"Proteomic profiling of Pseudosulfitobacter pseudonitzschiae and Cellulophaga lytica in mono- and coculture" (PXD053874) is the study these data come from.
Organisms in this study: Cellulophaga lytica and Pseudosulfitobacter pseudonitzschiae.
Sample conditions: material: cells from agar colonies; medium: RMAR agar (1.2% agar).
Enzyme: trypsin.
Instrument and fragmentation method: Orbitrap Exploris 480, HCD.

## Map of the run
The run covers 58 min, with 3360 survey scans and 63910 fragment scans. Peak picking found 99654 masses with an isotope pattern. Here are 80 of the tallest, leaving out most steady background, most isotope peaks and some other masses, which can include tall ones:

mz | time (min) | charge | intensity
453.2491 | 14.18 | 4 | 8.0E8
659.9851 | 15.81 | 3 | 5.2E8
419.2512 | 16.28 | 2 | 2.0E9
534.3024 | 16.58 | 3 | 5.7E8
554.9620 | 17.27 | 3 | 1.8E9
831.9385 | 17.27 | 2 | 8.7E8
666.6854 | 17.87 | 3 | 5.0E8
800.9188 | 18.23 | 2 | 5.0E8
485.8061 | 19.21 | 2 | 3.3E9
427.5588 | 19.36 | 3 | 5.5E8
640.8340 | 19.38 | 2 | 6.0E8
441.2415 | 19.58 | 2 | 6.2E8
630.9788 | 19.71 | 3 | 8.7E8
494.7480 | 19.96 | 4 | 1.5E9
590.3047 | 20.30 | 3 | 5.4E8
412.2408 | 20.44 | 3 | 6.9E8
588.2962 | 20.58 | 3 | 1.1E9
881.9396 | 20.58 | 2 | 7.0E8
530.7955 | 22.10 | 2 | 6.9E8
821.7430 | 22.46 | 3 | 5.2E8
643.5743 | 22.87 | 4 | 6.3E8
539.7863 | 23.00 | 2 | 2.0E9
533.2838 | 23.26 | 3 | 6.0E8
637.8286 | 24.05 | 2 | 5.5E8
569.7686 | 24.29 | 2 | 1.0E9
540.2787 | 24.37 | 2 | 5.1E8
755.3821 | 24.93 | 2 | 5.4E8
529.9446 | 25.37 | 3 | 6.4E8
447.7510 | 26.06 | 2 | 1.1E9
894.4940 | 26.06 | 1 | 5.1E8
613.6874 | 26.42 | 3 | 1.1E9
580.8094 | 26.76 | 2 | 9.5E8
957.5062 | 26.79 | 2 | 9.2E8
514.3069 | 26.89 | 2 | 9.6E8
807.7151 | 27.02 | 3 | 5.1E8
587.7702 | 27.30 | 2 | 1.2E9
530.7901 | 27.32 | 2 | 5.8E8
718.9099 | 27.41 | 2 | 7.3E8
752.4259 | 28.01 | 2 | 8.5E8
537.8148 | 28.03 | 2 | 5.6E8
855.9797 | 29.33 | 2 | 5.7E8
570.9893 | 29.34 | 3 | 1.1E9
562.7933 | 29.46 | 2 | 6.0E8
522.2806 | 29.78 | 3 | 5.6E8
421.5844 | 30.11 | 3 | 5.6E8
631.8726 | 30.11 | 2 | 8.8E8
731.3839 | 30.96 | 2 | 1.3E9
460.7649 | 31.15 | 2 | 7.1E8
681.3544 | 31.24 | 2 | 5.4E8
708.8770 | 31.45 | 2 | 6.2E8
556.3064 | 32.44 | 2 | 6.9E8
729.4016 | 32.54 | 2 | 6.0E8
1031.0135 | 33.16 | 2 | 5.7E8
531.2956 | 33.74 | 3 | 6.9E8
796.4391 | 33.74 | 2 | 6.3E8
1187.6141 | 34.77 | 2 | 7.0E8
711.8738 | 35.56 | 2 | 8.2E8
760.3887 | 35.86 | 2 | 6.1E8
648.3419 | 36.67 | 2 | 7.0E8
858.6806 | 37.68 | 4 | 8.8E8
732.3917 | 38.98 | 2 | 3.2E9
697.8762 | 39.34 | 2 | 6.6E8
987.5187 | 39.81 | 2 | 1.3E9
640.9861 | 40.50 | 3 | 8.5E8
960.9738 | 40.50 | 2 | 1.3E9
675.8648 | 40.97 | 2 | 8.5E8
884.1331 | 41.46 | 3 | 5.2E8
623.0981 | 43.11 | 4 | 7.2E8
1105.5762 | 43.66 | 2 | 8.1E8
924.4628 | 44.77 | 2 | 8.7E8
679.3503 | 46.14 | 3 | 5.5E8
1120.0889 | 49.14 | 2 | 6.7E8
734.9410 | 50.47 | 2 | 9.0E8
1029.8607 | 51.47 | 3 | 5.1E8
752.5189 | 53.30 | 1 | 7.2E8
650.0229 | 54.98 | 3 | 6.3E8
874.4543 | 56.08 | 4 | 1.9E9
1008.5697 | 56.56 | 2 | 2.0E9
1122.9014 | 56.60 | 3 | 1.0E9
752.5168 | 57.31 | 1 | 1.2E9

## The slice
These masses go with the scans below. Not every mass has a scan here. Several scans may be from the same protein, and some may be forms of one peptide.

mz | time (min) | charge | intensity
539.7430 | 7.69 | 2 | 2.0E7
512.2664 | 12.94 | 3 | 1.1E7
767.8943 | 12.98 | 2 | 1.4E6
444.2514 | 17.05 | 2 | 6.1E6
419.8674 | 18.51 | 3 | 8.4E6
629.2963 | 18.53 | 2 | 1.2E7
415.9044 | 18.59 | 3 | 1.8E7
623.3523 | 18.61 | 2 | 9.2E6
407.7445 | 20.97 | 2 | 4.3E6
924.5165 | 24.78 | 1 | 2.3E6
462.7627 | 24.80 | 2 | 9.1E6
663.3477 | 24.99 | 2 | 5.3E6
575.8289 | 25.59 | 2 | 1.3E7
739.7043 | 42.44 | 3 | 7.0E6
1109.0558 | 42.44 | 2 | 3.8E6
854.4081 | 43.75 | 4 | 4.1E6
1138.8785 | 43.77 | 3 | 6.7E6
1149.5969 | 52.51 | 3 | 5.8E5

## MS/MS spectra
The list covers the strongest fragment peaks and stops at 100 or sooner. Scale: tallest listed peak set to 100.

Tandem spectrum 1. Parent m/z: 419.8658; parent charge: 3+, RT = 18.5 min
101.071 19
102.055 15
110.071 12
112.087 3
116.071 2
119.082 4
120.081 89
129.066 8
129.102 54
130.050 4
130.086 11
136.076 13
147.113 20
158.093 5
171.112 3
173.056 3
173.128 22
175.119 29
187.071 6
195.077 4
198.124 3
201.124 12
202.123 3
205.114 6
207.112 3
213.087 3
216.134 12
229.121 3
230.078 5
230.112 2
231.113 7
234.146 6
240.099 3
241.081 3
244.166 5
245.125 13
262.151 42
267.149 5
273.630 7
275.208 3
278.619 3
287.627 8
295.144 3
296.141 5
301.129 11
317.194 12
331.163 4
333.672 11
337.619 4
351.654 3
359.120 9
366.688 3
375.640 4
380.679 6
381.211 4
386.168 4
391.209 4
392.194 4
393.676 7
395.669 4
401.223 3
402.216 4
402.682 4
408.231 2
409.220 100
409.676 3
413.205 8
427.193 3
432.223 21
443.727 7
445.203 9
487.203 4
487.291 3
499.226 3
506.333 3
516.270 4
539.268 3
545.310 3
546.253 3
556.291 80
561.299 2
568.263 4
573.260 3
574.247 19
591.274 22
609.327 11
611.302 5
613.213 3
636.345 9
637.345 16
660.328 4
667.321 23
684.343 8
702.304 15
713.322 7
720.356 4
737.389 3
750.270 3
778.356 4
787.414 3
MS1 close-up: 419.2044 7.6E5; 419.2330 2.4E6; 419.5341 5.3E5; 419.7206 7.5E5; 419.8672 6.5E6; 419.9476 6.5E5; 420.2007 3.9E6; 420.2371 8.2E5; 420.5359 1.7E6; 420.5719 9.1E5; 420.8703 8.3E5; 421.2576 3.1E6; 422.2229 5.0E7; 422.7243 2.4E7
Peak identities:
y1: 175.119
y2: 262.151
y3: 409.220
y3^2+: 205.114
y4: 556.291
y5: 684.343
b2: 216.134
b3: 331.163
b5: 445.203
b6: 574.247
b6^2+: 287.627
b7: 702.304
b7^2+: 351.654
y1-NH3: 158.093
y2-NH3: 245.125
y3-H2O: 391.209
y3-NH3: 392.194
y4-NH3: 539.268
y5-NH3: 667.321
y5-H2O^2+: 333.672
b2-H2O: 198.124
b5-H2O: 427.193
b6-H2O^2+: 278.619
a6: 546.253
internal DG: 173.056
internal GE: 187.071
internal DGG: 230.078
internal FF-CO: 267.149
internal FF: 295.144
internal DGGE: 359.120
Q immonium: 101.071
E immonium: 102.055
R-NH3 immonium: 112.087
F immonium: 120.081
Match: SKDGGEQFFSR, probability 0.90
Protein: LmbE family protein (Celly_3156, F0RE18)
Another precursor seems to contribute: YHPTVDIDAAR, 3+, precursor 419.88. Ions: b2 301.129, y3 317.194, y4 432.223, y6 660.328, b6 713.322

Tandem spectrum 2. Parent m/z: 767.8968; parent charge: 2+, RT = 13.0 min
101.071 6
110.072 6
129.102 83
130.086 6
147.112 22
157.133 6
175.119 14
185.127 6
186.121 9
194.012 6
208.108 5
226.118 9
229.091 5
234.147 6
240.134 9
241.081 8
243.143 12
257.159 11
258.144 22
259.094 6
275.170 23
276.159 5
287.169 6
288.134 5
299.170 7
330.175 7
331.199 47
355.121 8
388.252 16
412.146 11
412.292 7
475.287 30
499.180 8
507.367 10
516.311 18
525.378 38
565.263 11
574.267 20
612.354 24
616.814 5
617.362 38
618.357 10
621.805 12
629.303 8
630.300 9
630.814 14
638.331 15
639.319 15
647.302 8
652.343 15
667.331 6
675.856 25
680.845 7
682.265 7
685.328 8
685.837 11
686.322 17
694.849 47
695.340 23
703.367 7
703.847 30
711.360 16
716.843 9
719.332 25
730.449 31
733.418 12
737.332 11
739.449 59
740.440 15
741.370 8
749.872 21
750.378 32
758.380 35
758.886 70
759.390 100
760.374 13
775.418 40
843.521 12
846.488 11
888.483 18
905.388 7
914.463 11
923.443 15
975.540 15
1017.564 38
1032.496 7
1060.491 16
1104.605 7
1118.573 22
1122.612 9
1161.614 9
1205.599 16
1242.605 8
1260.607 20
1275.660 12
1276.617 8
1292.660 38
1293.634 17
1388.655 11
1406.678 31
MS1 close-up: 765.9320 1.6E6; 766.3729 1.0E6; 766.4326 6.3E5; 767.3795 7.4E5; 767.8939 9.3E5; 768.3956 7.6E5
Peak identities:
y1: 147.112
y2: 275.170
y3: 388.252
y4: 475.287
y5: 612.354
y6: 775.418
y7: 888.483
y9: 1118.573
y10: 1205.599
y11: 1292.660
y12: 1406.678
y12^2+: 703.847
b2: 243.143
b3: 330.175
b6: 647.302
b7: 760.374
b8: 923.443
b9: 1060.491
b10^2+: 574.267
b11: 1260.607
b11^2+: 630.814
b12: 1388.655
b12^2+: 694.849
y1-H2O: 129.102
y1-NH3: 130.086
y2-H2O: 257.159
y2-NH3: 258.144
y6-NH3: 758.380
y12-NH3^2+: 695.340
b2-NH3: 226.118
b10-H2O^2+: 565.263
b11-H2O: 1242.605
b11-H2O^2+: 621.805
b12-H2O^2+: 685.837
b12-NH3^2+: 686.322
precursor-H2O^2+: 758.886
precursor-NH3^2+: 759.390
Q immonium: 101.071
H immonium: 110.072
Match: KNSSTEIYHSLQK, probability 0.99
Protein: LmbE family protein (Celly_3156, F0RE18)

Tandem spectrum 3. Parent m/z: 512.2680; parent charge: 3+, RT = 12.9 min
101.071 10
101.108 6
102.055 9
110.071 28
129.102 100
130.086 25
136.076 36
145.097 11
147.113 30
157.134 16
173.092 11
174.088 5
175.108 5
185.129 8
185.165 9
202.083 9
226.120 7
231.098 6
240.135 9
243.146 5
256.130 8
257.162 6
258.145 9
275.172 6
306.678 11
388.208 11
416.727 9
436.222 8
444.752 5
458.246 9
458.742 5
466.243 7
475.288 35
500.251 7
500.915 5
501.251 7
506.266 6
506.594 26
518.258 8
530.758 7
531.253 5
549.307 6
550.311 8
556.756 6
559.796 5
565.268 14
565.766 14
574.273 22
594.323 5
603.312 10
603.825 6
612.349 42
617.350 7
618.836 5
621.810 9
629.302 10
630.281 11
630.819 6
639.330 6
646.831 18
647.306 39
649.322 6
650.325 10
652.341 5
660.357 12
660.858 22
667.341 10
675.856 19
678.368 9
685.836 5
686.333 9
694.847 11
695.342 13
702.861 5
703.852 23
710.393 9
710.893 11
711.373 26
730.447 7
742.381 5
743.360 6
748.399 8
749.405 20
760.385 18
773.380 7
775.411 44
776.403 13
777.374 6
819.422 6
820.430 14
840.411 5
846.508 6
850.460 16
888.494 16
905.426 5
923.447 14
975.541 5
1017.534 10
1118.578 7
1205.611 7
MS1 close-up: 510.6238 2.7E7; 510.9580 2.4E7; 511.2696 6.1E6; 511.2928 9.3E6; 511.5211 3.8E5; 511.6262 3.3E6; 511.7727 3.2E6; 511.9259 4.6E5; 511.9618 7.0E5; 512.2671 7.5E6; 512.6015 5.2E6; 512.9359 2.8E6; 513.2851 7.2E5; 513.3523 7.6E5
Same neutral mass as scan 2, at another charge and at about the same time. The peaks in common include scan 2's y2, y4, y5, y6, y7, y9, y10 and y12^2+.
Peak identities:
y1: 147.113
y2: 275.172
y4: 475.288
y5: 612.349
y5^2+: 306.678
y6: 775.411
y6^2+: 388.208
y7: 888.494
y7^2+: 444.752
y8: 1017.534
y9: 1118.578
y9^2+: 559.796
y10: 1205.611
y10^2+: 603.312
y11^2+: 646.831
y12^2+: 703.852
b2: 243.146
b5: 518.258
b6: 647.306
b7: 760.385
b8: 923.447
b9^2+: 530.758
b10^2+: 574.273
b11^2+: 630.819
b12^2+: 694.847
y1-H2O: 129.102
y1-NH3: 130.086
y2-H2O: 257.162
y2-NH3: 258.145
y12-NH3^2+: 695.342
b2-NH3: 226.120
b5-H2O: 500.251
b6-NH3: 630.281
b7-H2O: 742.381
b7-NH3: 743.360
b10-H2O^2+: 565.268
b10-NH3^2+: 565.766
b11-H2O^2+: 621.810
b12-H2O^2+: 685.836
b12-NH3^2+: 686.333
a1: 101.108
precursor-H2O^3+: 506.266
precursor-NH3^3+: 506.594
internal NS-CO: 174.088
internal NS: 202.083
internal TE: 231.098
internal HSLQ: 466.243
Q immonium: 101.071
E immonium: 102.055
H immonium: 110.071
Y immonium: 136.076
Match: KNSSTEIYHSLQK, probability 0.99
Protein: LmbE family protein (Celly_3156, F0RE18)

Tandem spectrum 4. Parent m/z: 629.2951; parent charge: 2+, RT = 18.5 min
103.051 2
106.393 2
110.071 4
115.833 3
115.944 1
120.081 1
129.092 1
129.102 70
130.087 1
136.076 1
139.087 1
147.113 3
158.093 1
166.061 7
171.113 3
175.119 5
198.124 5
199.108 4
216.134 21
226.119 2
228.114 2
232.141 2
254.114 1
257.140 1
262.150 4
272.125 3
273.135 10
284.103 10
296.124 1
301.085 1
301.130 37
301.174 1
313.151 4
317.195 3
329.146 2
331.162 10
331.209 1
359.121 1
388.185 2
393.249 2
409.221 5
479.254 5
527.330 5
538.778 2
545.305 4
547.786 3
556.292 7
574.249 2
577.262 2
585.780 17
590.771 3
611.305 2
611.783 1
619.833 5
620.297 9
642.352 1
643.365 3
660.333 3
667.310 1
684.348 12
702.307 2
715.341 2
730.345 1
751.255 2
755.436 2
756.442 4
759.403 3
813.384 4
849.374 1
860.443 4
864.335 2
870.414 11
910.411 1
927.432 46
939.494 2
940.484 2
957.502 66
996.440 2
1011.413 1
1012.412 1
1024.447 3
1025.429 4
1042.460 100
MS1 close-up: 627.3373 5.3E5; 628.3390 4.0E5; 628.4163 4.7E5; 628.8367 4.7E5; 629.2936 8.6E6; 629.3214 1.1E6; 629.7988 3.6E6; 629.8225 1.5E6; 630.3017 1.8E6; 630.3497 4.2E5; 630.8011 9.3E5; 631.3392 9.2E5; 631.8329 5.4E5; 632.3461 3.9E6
Same neutral mass as scan 1, in a different charge state and at about the same time. Shared peaks include that scan's b3, b6, b7, y1, y2, y3, y4 and y5.
Peak identities:
y1: 175.119
y2: 262.150
y3: 409.221
y4: 556.292
y5: 684.348
y6: 813.384
y7: 870.414
y8: 927.432
y9: 1042.460
y10^2+: 585.780
b2: 216.134
b3: 331.162
b4: 388.185
b6: 574.249
b7: 702.307
b8: 849.374
b9: 996.440
y1-NH3: 158.093
y8-NH3: 910.411
y9-H2O: 1024.447
y9-NH3: 1025.429
y10-NH3^2+: 577.262
b2-H2O: 198.124
b2-NH3: 199.108
b3-H2O: 313.151
precursor-H2O^2+: 620.297
internal DGGE: 359.121
F immonium: 120.081
Match: SKDGGEQFFSR, probability 0.90
Protein: LmbE family protein (Celly_3156, F0RE18)
Another precursor seems to contribute: YHPTVDIDAAR, 2+, precursor 629.32. Ions: b2 301.130, y3 317.195, y5 545.305, y6 660.333, y7 759.403, y8 860.443, y9 957.502

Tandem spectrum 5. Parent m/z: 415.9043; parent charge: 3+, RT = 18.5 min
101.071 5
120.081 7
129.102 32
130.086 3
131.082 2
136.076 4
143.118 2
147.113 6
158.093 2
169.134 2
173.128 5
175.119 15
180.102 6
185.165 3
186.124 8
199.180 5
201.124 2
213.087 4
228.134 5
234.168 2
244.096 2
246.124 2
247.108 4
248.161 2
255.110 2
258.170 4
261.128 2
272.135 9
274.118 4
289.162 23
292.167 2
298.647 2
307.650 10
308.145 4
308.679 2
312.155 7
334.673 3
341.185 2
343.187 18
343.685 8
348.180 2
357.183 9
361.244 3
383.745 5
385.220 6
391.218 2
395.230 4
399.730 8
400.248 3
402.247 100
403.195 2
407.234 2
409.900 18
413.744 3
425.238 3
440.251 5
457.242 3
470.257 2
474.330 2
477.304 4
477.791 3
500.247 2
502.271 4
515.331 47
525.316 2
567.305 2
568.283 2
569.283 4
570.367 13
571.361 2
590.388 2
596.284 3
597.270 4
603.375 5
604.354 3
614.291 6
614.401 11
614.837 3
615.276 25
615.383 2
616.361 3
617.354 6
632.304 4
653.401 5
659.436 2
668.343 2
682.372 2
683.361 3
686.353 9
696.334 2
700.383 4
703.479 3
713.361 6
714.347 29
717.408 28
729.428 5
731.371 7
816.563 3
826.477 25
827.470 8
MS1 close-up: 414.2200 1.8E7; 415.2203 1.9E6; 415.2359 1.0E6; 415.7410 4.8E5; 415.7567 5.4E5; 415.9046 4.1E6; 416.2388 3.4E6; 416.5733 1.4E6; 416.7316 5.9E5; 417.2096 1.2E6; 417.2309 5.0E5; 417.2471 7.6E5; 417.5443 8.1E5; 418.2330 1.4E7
Peak identities:
y1: 175.119
y2: 289.162
y3: 402.247
y4: 515.331
y4^2+: 258.170
y5: 614.401
y6: 729.428
y7: 826.477
y7^2+: 413.744
y8^2+: 477.791
b5: 632.304
b6: 731.371
y1-NH3: 158.093
y2-NH3: 272.135
y3-NH3: 385.220
b2-H2O: 274.118
b3-NH3: 403.195
b4-NH3: 500.247
b5-H2O: 614.291
b5-NH3: 615.276
b5-H2O^2+: 307.650
b5-NH3^2+: 308.145
b6-H2O: 713.361
b6-NH3: 714.347
b6-H2O^2+: 357.183
a1: 101.071
precursor-H2O^3+: 409.900
internal PD: 213.087
internal IN: 228.134
internal YK: 292.167
internal PDV: 312.155
internal KPD: 341.185
internal PDVI: 425.238
internal KPDV: 440.251
Y immonium: 136.076
Match: QYKPDVIINR, probability 0.99
Protein: LmbE family protein (Celly_3156, F0RE18)

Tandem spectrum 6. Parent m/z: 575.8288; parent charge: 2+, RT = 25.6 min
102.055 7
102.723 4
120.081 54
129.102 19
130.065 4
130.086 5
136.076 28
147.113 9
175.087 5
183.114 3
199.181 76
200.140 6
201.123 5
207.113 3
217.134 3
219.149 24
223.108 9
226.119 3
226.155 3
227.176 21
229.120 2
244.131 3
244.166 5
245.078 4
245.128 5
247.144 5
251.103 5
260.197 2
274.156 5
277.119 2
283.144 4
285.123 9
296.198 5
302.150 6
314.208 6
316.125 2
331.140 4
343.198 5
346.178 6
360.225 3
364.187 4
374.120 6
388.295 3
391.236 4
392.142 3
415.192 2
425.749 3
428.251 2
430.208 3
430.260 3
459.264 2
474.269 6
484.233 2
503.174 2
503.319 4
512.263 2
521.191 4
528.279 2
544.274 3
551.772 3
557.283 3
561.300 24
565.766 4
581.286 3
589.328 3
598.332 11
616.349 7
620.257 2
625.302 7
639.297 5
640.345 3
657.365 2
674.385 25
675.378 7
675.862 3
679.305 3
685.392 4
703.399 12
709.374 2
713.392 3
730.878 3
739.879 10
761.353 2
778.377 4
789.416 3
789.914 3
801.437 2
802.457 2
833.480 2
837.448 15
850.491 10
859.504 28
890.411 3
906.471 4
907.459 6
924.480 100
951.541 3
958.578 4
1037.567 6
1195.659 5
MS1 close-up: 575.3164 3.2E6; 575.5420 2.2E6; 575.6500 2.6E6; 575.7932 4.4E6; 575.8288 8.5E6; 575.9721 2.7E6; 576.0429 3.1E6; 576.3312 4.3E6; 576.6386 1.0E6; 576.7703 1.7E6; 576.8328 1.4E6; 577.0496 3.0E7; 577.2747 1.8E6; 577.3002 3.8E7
Peak identities:
y1: 147.113
y3: 360.225
y4: 474.269
y5: 561.300
y6: 674.385
y7: 837.448
y8: 924.480
y9: 1037.567
b2: 227.176
b3: 314.208
y1-H2O: 129.102
y1-NH3: 130.086
y3-NH3: 343.198
y5-NH3: 544.274
y8-H2O: 906.471
y8-NH3: 907.459
b3-H2O: 296.198
b4-H2O: 459.264
a2: 199.181
internal IS-H2O: 183.114
internal IS: 201.123
internal SY-CO: 223.108
internal SY: 251.103
internal SNN: 316.125
internal ISY-H2O: 346.178
internal ISY: 364.187
internal SNNV: 415.192
Y immonium: 136.076
Match: LISYLSNNVK, probability 0.99
Protein: LmbE family protein (Celly_3156, F0RE18)
Another precursor seems to contribute: FVEDEFVPKKDFPK, 3+, precursor 575.64. Ions: y2 244.166, b2 247.144, y3 391.236, b5 620.257, y7 859.504, y8 958.578

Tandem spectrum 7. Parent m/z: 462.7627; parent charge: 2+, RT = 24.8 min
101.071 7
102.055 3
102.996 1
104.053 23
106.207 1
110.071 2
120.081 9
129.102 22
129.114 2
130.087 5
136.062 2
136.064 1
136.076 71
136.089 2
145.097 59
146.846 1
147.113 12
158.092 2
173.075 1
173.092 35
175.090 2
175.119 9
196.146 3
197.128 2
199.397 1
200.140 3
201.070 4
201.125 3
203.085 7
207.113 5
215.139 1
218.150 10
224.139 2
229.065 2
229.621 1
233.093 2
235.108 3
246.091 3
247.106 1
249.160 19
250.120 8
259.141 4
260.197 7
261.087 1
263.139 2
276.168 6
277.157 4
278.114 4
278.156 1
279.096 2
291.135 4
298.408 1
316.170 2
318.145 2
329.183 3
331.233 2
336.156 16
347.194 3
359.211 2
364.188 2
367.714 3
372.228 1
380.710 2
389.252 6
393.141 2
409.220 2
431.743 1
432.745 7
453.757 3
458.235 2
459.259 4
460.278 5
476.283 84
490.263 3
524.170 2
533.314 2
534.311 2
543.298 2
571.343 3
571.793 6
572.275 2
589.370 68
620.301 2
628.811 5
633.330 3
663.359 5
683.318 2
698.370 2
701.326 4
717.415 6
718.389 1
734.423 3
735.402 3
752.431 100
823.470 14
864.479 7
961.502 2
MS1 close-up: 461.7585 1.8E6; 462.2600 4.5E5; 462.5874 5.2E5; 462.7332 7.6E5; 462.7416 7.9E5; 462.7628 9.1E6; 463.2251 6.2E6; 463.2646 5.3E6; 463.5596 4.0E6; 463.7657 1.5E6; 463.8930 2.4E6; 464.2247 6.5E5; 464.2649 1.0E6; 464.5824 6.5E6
Peak identities:
y1: 175.119
y2: 276.168
y3: 389.252
y4: 476.283
y5: 589.370
y6: 752.431
y7: 823.470
b2: 173.092
b3: 336.156
y1-NH3: 158.092
y2-NH3: 259.141
y3-NH3: 372.228
y4-NH3: 459.259
y6-H2O: 734.423
y6-NH3: 735.402
y6-H2O^2+: 367.714
b3-H2O: 318.145
a2: 145.097
precursor-H2O^2+: 453.757
internal LT-H2O: 197.128
internal LS: 201.125
internal AY-CO: 207.113
internal LT: 215.139
internal AY: 235.108
internal YL-CO: 249.160
internal YL: 277.157
internal YLS: 364.188
R immonium: 129.114
Y immonium: 136.076
Match: TAYLSLTR, probability 0.99
Protein: LmbE family protein (Celly_3156, F0RE18)
Another precursor seems to contribute: MNYDFKEIEAK, 3+, precursor 463.23. Ions: y1 147.113, y2 218.150, b2 246.091, y3 347.194, y4 460.278, y6 717.415, y7 864.479

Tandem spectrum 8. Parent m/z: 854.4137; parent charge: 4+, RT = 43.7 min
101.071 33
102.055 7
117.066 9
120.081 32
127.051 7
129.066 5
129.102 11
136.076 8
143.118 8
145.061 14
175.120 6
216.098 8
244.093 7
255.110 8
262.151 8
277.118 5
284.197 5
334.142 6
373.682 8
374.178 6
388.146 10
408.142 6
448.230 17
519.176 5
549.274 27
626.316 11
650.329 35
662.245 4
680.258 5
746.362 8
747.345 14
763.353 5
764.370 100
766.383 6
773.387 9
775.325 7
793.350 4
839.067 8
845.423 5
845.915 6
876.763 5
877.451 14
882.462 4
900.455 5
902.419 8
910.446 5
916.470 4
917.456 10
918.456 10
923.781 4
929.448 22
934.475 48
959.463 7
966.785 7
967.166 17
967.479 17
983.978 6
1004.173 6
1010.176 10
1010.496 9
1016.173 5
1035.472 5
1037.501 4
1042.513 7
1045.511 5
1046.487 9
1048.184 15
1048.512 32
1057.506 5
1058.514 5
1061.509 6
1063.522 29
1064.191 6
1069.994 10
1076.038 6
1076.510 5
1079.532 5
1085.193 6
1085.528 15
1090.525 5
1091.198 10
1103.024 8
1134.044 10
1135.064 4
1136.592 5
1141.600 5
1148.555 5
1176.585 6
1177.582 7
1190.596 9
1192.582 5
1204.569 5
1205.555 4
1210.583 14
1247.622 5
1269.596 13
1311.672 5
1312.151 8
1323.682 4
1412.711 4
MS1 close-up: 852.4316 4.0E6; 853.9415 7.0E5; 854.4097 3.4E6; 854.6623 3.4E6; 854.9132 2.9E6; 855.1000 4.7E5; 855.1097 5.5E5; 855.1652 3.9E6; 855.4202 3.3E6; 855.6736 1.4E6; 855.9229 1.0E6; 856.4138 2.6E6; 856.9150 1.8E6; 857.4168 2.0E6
Peak identities:
y1: 175.120
y2: 262.151
y3: 448.230
y4: 549.274
y5: 650.329
y6: 764.370
y7: 877.451
y8: 934.475
y9: 1063.522
y10: 1210.583
y11: 1323.682
y16^2+: 918.456
y17^2+: 983.978
y19^2+: 1069.994
y20^2+: 1134.044
y21^2+: 1190.596
y23^2+: 1311.672
y27^3+: 1048.184
b2: 145.061
b4: 388.146
b6: 680.258
b7: 793.350
b9: 1035.472
b10: 1148.555
b19^2+: 1046.487
b20^2+: 1103.024
b23^2+: 1269.596
y6-H2O: 746.362
y6-NH3: 747.345
y6-H2O^2+: 373.682
y6-NH3^2+: 374.178
y8-H2O: 916.470
y8-NH3: 917.456
y9-H2O: 1045.511
y10-H2O: 1192.582
b2-H2O: 127.051
b3-H2O: 255.110
b6-H2O: 662.245
b7-H2O: 775.325
a2: 117.066
internal SQ: 216.098
internal QD: 244.093
internal FE: 277.118
internal FEG: 334.142
internal DEY: 408.142
internal PKGDDI: 626.316
Q immonium: 101.071
E immonium: 102.055
F immonium: 120.081
Y immonium: 136.076
y27^3+ 13C: 1048.512
Match: GSQDEYIELLKGDMPKGDDIFEGINTTWSR, probability 0.99
Protein: LmbE family protein (Celly_3156, F0RE18)

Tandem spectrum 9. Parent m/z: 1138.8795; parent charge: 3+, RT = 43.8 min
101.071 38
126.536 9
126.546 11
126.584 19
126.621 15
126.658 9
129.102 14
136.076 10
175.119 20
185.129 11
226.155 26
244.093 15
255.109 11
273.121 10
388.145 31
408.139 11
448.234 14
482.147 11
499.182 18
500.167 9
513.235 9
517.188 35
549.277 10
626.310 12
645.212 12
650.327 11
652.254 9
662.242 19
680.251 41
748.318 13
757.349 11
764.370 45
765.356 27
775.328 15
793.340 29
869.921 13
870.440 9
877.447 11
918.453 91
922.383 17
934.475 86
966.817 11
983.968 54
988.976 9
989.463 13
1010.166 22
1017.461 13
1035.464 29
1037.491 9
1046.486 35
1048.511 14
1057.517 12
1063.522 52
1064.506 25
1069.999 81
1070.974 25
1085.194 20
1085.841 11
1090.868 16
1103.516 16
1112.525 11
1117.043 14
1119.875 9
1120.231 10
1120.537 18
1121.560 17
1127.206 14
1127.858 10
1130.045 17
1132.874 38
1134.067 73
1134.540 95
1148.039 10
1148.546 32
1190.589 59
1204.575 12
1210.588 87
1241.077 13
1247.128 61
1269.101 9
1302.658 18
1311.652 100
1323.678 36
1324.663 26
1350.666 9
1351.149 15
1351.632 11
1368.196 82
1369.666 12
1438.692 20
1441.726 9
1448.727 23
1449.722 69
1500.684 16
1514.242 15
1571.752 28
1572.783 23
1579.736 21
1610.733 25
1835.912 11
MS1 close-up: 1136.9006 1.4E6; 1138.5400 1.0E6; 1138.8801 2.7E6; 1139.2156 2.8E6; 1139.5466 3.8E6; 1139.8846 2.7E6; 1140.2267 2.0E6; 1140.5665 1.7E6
The same neutral mass as scan 8, at another charge and at about the same time. Recurring here: scan 8's y9, y10, y11, y16^2+, y17^2+, y19^2+, y21^2+ and y23^2+.
Peak identities:
y1: 175.119
y3: 448.234
y4: 549.277
y5: 650.327
y6: 764.370
y7: 877.447
y8: 934.475
y9: 1063.522
y10: 1210.588
y11: 1323.678
y12: 1438.692
y14: 1610.733
y15^2+: 869.921
y16: 1835.912
y16^2+: 918.453
y17^2+: 983.968
y19^2+: 1069.999
y21^2+: 1190.589
y22^2+: 1247.128
y23^2+: 1311.652
y24^2+: 1368.196
y25^2+: 1449.722
y26^2+: 1514.242
y27^2+: 1571.752
y28^3+: 1090.868
y29^3+: 1119.875
b3: 273.121
b4: 388.145
b5: 517.188
b6: 680.251
b7: 793.340
b8: 922.383
b9: 1035.464
b10: 1148.546
b14: 1579.736
b18^2+: 988.976
b19^2+: 1046.486
b22^2+: 1241.077
y23-H2O^2+: 1302.658
b3-H2O: 255.109
b5-H2O: 499.182
b5-NH3: 500.167
b6-H2O: 662.242
b7-H2O: 775.328
b9-H2O: 1017.461
b19-H2O^2+: 1037.491
a6: 652.254
precursor-H2O^3+: 1132.874
internal PK: 226.155
internal QD: 244.093
internal DEY: 408.139
internal PKGDD: 513.235
Q immonium: 101.071
Y immonium: 136.076
Match: GSQDEYIELLKGDMPKGDDIFEGINTTWSR, probability 0.99
Protein: LmbE family protein (Celly_3156, F0RE18)

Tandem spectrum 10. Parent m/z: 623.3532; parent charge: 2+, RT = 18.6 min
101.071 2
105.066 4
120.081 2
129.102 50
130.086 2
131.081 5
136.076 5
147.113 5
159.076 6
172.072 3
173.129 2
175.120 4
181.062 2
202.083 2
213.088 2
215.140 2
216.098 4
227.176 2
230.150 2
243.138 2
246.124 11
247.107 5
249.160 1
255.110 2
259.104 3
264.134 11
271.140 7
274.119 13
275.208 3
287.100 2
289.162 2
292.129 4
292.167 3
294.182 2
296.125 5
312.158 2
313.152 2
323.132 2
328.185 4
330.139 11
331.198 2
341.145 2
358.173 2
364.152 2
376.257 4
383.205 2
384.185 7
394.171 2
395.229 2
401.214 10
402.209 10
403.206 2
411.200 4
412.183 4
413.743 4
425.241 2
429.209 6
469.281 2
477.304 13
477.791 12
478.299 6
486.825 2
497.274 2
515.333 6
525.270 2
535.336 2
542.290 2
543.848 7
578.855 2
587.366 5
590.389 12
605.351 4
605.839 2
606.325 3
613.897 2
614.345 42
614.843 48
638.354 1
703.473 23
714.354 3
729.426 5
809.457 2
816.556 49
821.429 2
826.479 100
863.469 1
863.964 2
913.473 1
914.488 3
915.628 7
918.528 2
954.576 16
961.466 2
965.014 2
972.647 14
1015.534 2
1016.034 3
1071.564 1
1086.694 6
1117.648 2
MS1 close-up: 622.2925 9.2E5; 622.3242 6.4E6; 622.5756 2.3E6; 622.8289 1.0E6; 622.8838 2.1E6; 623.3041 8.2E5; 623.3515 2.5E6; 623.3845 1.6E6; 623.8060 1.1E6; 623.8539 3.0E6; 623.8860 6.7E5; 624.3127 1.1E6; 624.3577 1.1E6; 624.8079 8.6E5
The same neutral mass as scan 5, at another charge and at about the same time. Recurring here: that scan's y1, y2, y4, y6, y7, y7^2+ and y8^2+.
Peak identities:
y1: 175.120
y2: 289.162
y4: 515.333
y6: 729.426
y7: 826.479
y7^2+: 413.743
y8: 954.576
y8^2+: 477.791
b2: 292.129
y7-NH3: 809.457
y8-NH3^2+: 469.281
b2-H2O: 274.119
b3-H2O: 402.209
a1: 101.071
a2: 264.134
precursor-H2O^2+: 614.345
precursor-NH3^2+: 614.843
internal PD: 213.088
internal II: 227.176
internal YK: 292.167
internal PDV: 312.158
internal DVI: 328.185
internal PDVI: 425.241
Y immonium: 136.076
Match: QYKPDVIINR, probability 0.99
Protein: LmbE family protein (Celly_3156, F0RE18)
Another precursor seems to contribute: ASNGVILITTKK, 2+, precursor 622.88. Ions: y1 147.113, b2 159.076, y2 275.208, b4 330.139, y3 376.257, b5 429.209, y4 477.304, b6 542.290, y5 590.389, y6 703.473, y7 816.556, y8 915.628, y9 972.647, y10 1086.694

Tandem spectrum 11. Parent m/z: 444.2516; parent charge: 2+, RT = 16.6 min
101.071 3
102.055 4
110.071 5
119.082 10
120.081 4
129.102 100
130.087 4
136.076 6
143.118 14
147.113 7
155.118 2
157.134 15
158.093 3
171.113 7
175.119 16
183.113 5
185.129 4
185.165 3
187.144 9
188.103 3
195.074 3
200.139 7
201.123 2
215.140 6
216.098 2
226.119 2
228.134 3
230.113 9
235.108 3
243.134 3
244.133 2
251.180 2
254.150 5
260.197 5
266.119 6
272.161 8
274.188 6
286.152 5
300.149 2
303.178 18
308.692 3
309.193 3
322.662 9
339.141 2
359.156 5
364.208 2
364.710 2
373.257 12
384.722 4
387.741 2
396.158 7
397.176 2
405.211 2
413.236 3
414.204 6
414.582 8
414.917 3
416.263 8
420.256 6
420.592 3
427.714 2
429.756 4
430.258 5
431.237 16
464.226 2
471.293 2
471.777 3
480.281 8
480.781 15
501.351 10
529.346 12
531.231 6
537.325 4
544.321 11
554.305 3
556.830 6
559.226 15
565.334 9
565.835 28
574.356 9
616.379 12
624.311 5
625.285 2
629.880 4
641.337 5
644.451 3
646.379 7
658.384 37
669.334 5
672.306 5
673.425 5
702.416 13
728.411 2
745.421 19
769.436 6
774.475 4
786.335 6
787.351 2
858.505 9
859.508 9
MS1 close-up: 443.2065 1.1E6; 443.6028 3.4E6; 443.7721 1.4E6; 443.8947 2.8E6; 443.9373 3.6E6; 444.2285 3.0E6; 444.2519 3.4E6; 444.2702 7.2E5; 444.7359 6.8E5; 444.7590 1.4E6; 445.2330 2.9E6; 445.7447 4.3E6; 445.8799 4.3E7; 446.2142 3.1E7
Peak identities:
y1: 175.119
y3: 303.178
y4: 416.263
y5: 529.346
y6: 658.384
b2: 230.113
b3: 359.156
y1-NH3: 158.093
y3-NH3: 286.152
y7-H2O^2+: 384.722
Q immonium: 101.071
E immonium: 102.055
Match: TQELLGAR, probability 0.99
Protein: LmbE family protein (Celly_3156, F0RE18)
Another precursor seems to contribute: AKGLTLEDKVVR, 3+, precursor 443.60. Ions: b2 200.139, y2 274.188, y3 373.257, b5 471.293, y4 501.351, y5 616.379, y6 745.421, y7 858.505

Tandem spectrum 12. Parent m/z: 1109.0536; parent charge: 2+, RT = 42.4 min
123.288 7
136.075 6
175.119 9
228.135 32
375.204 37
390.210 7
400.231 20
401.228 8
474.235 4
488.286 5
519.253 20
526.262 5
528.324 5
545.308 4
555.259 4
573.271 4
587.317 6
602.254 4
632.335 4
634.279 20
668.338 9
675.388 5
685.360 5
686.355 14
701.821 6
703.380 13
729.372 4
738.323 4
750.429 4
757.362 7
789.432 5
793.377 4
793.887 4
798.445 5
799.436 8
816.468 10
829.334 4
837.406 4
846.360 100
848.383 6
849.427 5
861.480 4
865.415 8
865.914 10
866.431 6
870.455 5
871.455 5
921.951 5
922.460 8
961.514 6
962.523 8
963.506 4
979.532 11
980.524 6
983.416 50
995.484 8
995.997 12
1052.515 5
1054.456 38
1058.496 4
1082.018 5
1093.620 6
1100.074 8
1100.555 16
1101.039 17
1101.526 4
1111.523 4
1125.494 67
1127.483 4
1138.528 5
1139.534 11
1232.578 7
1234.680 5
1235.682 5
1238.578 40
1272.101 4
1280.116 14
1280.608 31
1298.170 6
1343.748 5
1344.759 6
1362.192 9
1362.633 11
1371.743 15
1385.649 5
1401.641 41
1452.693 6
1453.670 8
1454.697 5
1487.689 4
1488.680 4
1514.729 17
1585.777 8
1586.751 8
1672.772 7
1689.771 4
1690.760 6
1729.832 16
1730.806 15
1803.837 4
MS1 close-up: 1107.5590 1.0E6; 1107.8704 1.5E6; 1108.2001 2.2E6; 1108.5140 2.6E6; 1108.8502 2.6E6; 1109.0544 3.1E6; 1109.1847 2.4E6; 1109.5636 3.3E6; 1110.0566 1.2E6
Peak identities:
y1: 175.119
y3: 390.210
y4: 519.253
y5: 634.279
y7: 846.360
y8: 983.416
y9: 1054.456
y10: 1125.494
y11: 1238.578
y12: 1401.641
y13: 1514.729
y14: 1585.777
y14^2+: 793.377
y15: 1672.772
y16: 1729.832
y16^2+: 865.415
y17^2+: 921.951
y18^2+: 995.484
y19^2+: 1052.515
b2: 228.135
b3: 375.204
b4: 488.286
b5: 545.308
b6: 632.335
b7: 703.380
b8: 816.468
b9: 979.532
b12: 1234.680
b13: 1371.743
y7-NH3: 829.334
b7-H2O: 685.360
b7-NH3: 686.355
b8-H2O: 798.445
b8-NH3: 799.436
b9-H2O: 961.514
a7: 675.388
a13: 1343.748
precursor-NH3^2+: 1100.555
Y immonium: 136.075
y16^2+ 13C: 865.914
y17^2+ 13C: 922.460
b12 13C: 1235.682
a13 13C: 1344.759
Match: LNFLGSALYIAAHPDDENTR, probability 0.99
Protein: LmbE family protein (Celly_3156, F0RE18)

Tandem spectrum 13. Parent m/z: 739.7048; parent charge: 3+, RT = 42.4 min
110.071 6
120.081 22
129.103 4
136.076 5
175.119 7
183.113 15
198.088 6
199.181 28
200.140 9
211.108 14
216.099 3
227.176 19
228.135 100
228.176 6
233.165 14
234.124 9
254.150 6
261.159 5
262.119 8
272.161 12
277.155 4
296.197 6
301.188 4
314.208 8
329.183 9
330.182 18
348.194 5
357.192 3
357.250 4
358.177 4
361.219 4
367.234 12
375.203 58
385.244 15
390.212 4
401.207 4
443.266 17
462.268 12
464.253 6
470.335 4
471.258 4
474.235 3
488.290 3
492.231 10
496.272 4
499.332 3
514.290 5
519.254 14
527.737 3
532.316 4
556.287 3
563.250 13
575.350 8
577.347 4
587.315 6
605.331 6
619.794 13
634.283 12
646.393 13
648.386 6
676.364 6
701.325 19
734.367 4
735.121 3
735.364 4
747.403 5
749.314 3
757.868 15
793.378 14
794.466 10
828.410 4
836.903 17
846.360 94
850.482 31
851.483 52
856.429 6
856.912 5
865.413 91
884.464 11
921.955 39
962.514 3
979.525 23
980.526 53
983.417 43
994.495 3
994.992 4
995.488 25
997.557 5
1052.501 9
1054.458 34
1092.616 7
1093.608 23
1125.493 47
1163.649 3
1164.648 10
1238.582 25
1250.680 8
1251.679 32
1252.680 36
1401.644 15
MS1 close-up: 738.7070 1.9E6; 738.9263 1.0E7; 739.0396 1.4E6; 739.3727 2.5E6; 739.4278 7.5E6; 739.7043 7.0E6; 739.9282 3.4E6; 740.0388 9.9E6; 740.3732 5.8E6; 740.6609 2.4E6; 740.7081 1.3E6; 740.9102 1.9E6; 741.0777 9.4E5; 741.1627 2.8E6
Same neutral mass as scan 12, in a different charge state and at about the same time. Recurring here: that scan's y10, y11, y12, y14^2+, y16^2+, y17^2+, y18^2+ and y19^2+.
Peak identities:
y1: 175.119
y3: 390.212
y4: 519.254
y5: 634.283
y6: 749.314
y7: 846.360
y8: 983.417
y9: 1054.458
y9^2+: 527.737
y10: 1125.493
y10^2+: 563.250
y11: 1238.582
y11^2+: 619.794
y12: 1401.644
y12^2+: 701.325
y13^2+: 757.868
y14^2+: 793.378
y15^2+: 836.903
y16^2+: 865.413
y17^2+: 921.955
y18^2+: 995.488
y19^2+: 1052.501
b2: 228.135
b3: 375.203
b4: 488.290
b9: 979.525
b10: 1092.616
b11: 1163.649
b2-NH3: 211.108
b3-H2O: 357.192
b3-NH3: 358.177
b4-NH3: 471.258
a2: 200.140
internal NT-H2O: 198.088
internal NT: 216.099
internal FL-CO: 233.165
internal NF-CO: 234.124
internal SAL-H2O: 254.150
internal FL: 261.159
internal NF: 262.119
internal SAL: 272.161
internal LY: 277.155
internal LGSA: 329.183
internal ALY: 348.194
H immonium: 110.071
F immonium: 120.081
Y immonium: 136.076
Match: LNFLGSALYIAAHPDDENTR, probability 0.99
Protein: LmbE family protein (Celly_3156, F0RE18)

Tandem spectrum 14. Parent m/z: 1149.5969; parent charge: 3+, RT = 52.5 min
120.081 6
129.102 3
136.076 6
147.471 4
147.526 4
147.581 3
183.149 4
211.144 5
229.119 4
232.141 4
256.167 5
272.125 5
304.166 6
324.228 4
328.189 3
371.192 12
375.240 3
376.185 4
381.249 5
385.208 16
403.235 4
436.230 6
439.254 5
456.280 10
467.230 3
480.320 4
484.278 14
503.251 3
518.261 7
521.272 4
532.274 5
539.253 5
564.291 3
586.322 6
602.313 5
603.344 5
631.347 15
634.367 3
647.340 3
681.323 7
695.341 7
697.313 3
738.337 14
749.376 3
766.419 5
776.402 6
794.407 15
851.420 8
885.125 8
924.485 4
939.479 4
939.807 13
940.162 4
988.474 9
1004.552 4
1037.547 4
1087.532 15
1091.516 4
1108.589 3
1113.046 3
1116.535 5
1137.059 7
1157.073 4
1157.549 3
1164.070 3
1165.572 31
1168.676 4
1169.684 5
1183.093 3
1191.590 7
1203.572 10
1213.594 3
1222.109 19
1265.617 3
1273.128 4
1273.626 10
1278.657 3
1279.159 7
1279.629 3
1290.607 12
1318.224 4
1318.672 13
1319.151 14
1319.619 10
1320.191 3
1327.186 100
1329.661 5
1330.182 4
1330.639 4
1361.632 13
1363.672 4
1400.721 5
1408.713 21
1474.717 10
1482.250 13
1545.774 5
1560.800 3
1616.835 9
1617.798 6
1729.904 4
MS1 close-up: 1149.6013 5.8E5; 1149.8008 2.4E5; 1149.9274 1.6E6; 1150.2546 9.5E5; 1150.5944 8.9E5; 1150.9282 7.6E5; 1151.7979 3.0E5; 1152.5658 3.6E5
Peak identities:
y2: 232.141
y4: 436.230
y5: 564.291
y6: 738.337
y7: 851.420
y8: 988.474
y9: 1116.535
y10: 1203.572
y11: 1290.607
y12: 1361.632
y12^2+: 681.323
y13: 1474.717
y14: 1545.774
y16: 1729.904
y20^2+: 1087.532
y21^2+: 1137.059
y22^2+: 1165.572
y23^2+: 1222.109
y24^2+: 1278.657
y25^2+: 1327.186
y26^2+: 1408.713
y27^2+: 1482.250
b2: 229.119
b3: 328.189
b4: 385.208
b5: 484.278
b6: 631.347
b7: 794.407
b9: 1004.552
y22-NH3^2+: 1157.073
y23-NH3^2+: 1213.594
y25-NH3^2+: 1318.672
b7-H2O: 776.402
a5: 456.280
a7: 766.419
internal PI-CO: 183.149
internal PI: 211.144
internal VGV: 256.167
internal DVG: 272.125
internal GVF: 304.166
internal PIL: 324.228
internal DVGV: 371.192
internal PILG: 381.249
internal VGVF: 403.235
internal GVFY: 467.230
internal PILGV: 480.320
F immonium: 120.081
Y immonium: 136.076
y24^2+ 13C: 1279.159
Match: LDVGVFYPILGVSNNEIAALASSQHLC[+71.0371]QGFGR, probability 0.90
Protein: LmbE family protein (Celly_3156, F0RE18)

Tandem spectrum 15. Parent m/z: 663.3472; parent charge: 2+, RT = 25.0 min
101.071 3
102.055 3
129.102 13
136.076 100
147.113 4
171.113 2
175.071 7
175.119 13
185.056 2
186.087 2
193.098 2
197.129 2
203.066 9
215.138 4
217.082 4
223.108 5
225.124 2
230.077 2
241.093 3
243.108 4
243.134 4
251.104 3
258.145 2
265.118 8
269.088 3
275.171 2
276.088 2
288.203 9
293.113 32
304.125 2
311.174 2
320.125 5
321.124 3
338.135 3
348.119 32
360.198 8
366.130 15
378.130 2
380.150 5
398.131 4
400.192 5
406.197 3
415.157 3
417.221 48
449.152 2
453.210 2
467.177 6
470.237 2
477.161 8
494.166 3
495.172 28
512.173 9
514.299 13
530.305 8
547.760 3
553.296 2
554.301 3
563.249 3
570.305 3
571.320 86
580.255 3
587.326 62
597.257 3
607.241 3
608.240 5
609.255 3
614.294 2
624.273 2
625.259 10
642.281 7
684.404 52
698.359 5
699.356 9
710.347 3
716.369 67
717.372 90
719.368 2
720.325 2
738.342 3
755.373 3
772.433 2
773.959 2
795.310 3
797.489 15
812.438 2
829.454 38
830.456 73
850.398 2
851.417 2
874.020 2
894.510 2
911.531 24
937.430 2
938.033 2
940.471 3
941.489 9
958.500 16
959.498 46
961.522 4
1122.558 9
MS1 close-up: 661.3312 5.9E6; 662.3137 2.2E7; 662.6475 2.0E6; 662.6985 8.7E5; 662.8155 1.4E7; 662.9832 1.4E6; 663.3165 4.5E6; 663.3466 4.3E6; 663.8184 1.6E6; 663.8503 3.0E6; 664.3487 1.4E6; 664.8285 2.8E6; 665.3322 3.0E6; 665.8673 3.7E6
Peak identities:
y1: 175.119
y2: 288.203
y4: 514.299
y5: 571.320
y6: 684.404
y7: 797.489
y8: 911.531
b3: 230.077
b5: 415.157
b7: 642.281
b8: 755.373
y8-NH3: 894.510
b4-H2O: 269.088
b5-NH3: 398.131
b6-NH3: 512.173
b7-H2O: 624.273
b7-NH3: 625.259
b8-NH3: 738.342
a7: 614.294
internal GGQ: 243.108
Q immonium: 101.071
E immonium: 102.055
Match: GDGGQNLIGPEIR, probability 0.99
Protein: LmbE family protein (Celly_3156, F0RE18)

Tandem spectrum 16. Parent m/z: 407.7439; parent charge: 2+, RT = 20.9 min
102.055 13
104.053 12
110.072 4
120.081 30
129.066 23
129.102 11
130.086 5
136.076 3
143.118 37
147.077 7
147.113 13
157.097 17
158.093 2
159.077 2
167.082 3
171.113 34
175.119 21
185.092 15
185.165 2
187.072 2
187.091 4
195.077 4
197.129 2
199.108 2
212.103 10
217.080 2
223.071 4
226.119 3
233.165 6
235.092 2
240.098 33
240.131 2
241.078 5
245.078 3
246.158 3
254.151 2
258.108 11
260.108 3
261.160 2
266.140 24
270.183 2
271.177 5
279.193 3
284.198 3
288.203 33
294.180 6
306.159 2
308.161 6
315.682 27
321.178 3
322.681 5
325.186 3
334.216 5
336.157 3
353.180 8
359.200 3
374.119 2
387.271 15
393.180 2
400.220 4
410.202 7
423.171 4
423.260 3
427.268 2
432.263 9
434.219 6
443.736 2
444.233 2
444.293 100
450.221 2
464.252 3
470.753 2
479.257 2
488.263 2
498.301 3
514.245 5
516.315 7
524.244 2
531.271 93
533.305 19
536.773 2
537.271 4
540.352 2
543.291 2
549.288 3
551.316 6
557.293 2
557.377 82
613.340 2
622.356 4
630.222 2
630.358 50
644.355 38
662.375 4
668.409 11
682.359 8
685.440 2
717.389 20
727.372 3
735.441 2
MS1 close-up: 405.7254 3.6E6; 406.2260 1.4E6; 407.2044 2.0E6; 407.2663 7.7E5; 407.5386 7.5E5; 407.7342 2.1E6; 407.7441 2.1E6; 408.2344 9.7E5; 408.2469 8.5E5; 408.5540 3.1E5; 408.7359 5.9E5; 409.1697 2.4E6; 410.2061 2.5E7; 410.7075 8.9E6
Peak identities:
y1: 175.119
y2: 288.203
y3: 387.271
y4: 444.293
y5: 557.377
y5^2+: 279.193
y6: 685.440
b2: 258.108
y1-NH3: 158.093
y2-NH3: 271.177
y4-NH3: 427.268
y5-NH3: 540.352
y6-NH3: 668.409
b2-H2O: 240.098
b3-H2O: 353.180
b4-H2O: 410.202
b6-H2O: 622.356
a1: 102.055
internal LGV: 270.183
Match: EQLGVLR, probability 0.98
Protein: LmbE family protein (Celly_3156, F0RE18)
Another precursor seems to contribute: AVLPQMR, 2+, precursor 407.73. Ions: b2 171.113, b3 284.198, y2 306.159, y3 434.219, y4 531.271, y5 644.355

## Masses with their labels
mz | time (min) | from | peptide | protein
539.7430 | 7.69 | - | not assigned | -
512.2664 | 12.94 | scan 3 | KNSSTEIYHSLQK | LmbE family protein (F0RE18)
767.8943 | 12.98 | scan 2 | KNSSTEIYHSLQK | LmbE family protein (F0RE18)
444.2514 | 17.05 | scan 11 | TQELLGAR | LmbE family protein (F0RE18)
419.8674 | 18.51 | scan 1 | SKDGGEQFFSR | LmbE family protein (F0RE18)
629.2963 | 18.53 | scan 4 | SKDGGEQFFSR | LmbE family protein (F0RE18)
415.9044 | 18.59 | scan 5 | QYKPDVIINR | LmbE family protein (F0RE18)
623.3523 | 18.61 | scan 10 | QYKPDVIINR | LmbE family protein (F0RE18)
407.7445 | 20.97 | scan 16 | EQLGVLR | LmbE family protein (F0RE18)
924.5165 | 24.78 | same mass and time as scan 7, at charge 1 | TAYLSLTR | LmbE family protein (F0RE18)
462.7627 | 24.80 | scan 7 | TAYLSLTR | LmbE family protein (F0RE18)
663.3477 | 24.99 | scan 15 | GDGGQNLIGPEIR | LmbE family protein (F0RE18)
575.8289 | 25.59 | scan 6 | LISYLSNNVK | LmbE family protein (F0RE18)
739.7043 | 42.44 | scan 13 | LNFLGSALYIAAHPDDENTR | LmbE family protein (F0RE18)
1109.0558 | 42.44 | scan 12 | LNFLGSALYIAAHPDDENTR | LmbE family protein (F0RE18)
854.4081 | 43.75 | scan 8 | GSQDEYIELLKGDMPKGDDIFEGINTTWSR | LmbE family protein (F0RE18)
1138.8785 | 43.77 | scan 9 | GSQDEYIELLKGDMPKGDDIFEGINTTWSR | LmbE family protein (F0RE18)
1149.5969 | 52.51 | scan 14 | LDVGVFYPILGVSNNEIAALASSQHLC[+71.0371]QGFGR | LmbE family protein (F0RE18)

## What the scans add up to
- Scans 1, 2, 3, 4, 5, 6, 7, 8, 9, 10, 11, 12, 13, 14, 15 and 16: 11 peptides of LmbE family protein (Celly_3156, F0RE18). These scans cover residues 25-67, 70-116, 148-157, 231-262 and 267-296 of its 832 residues.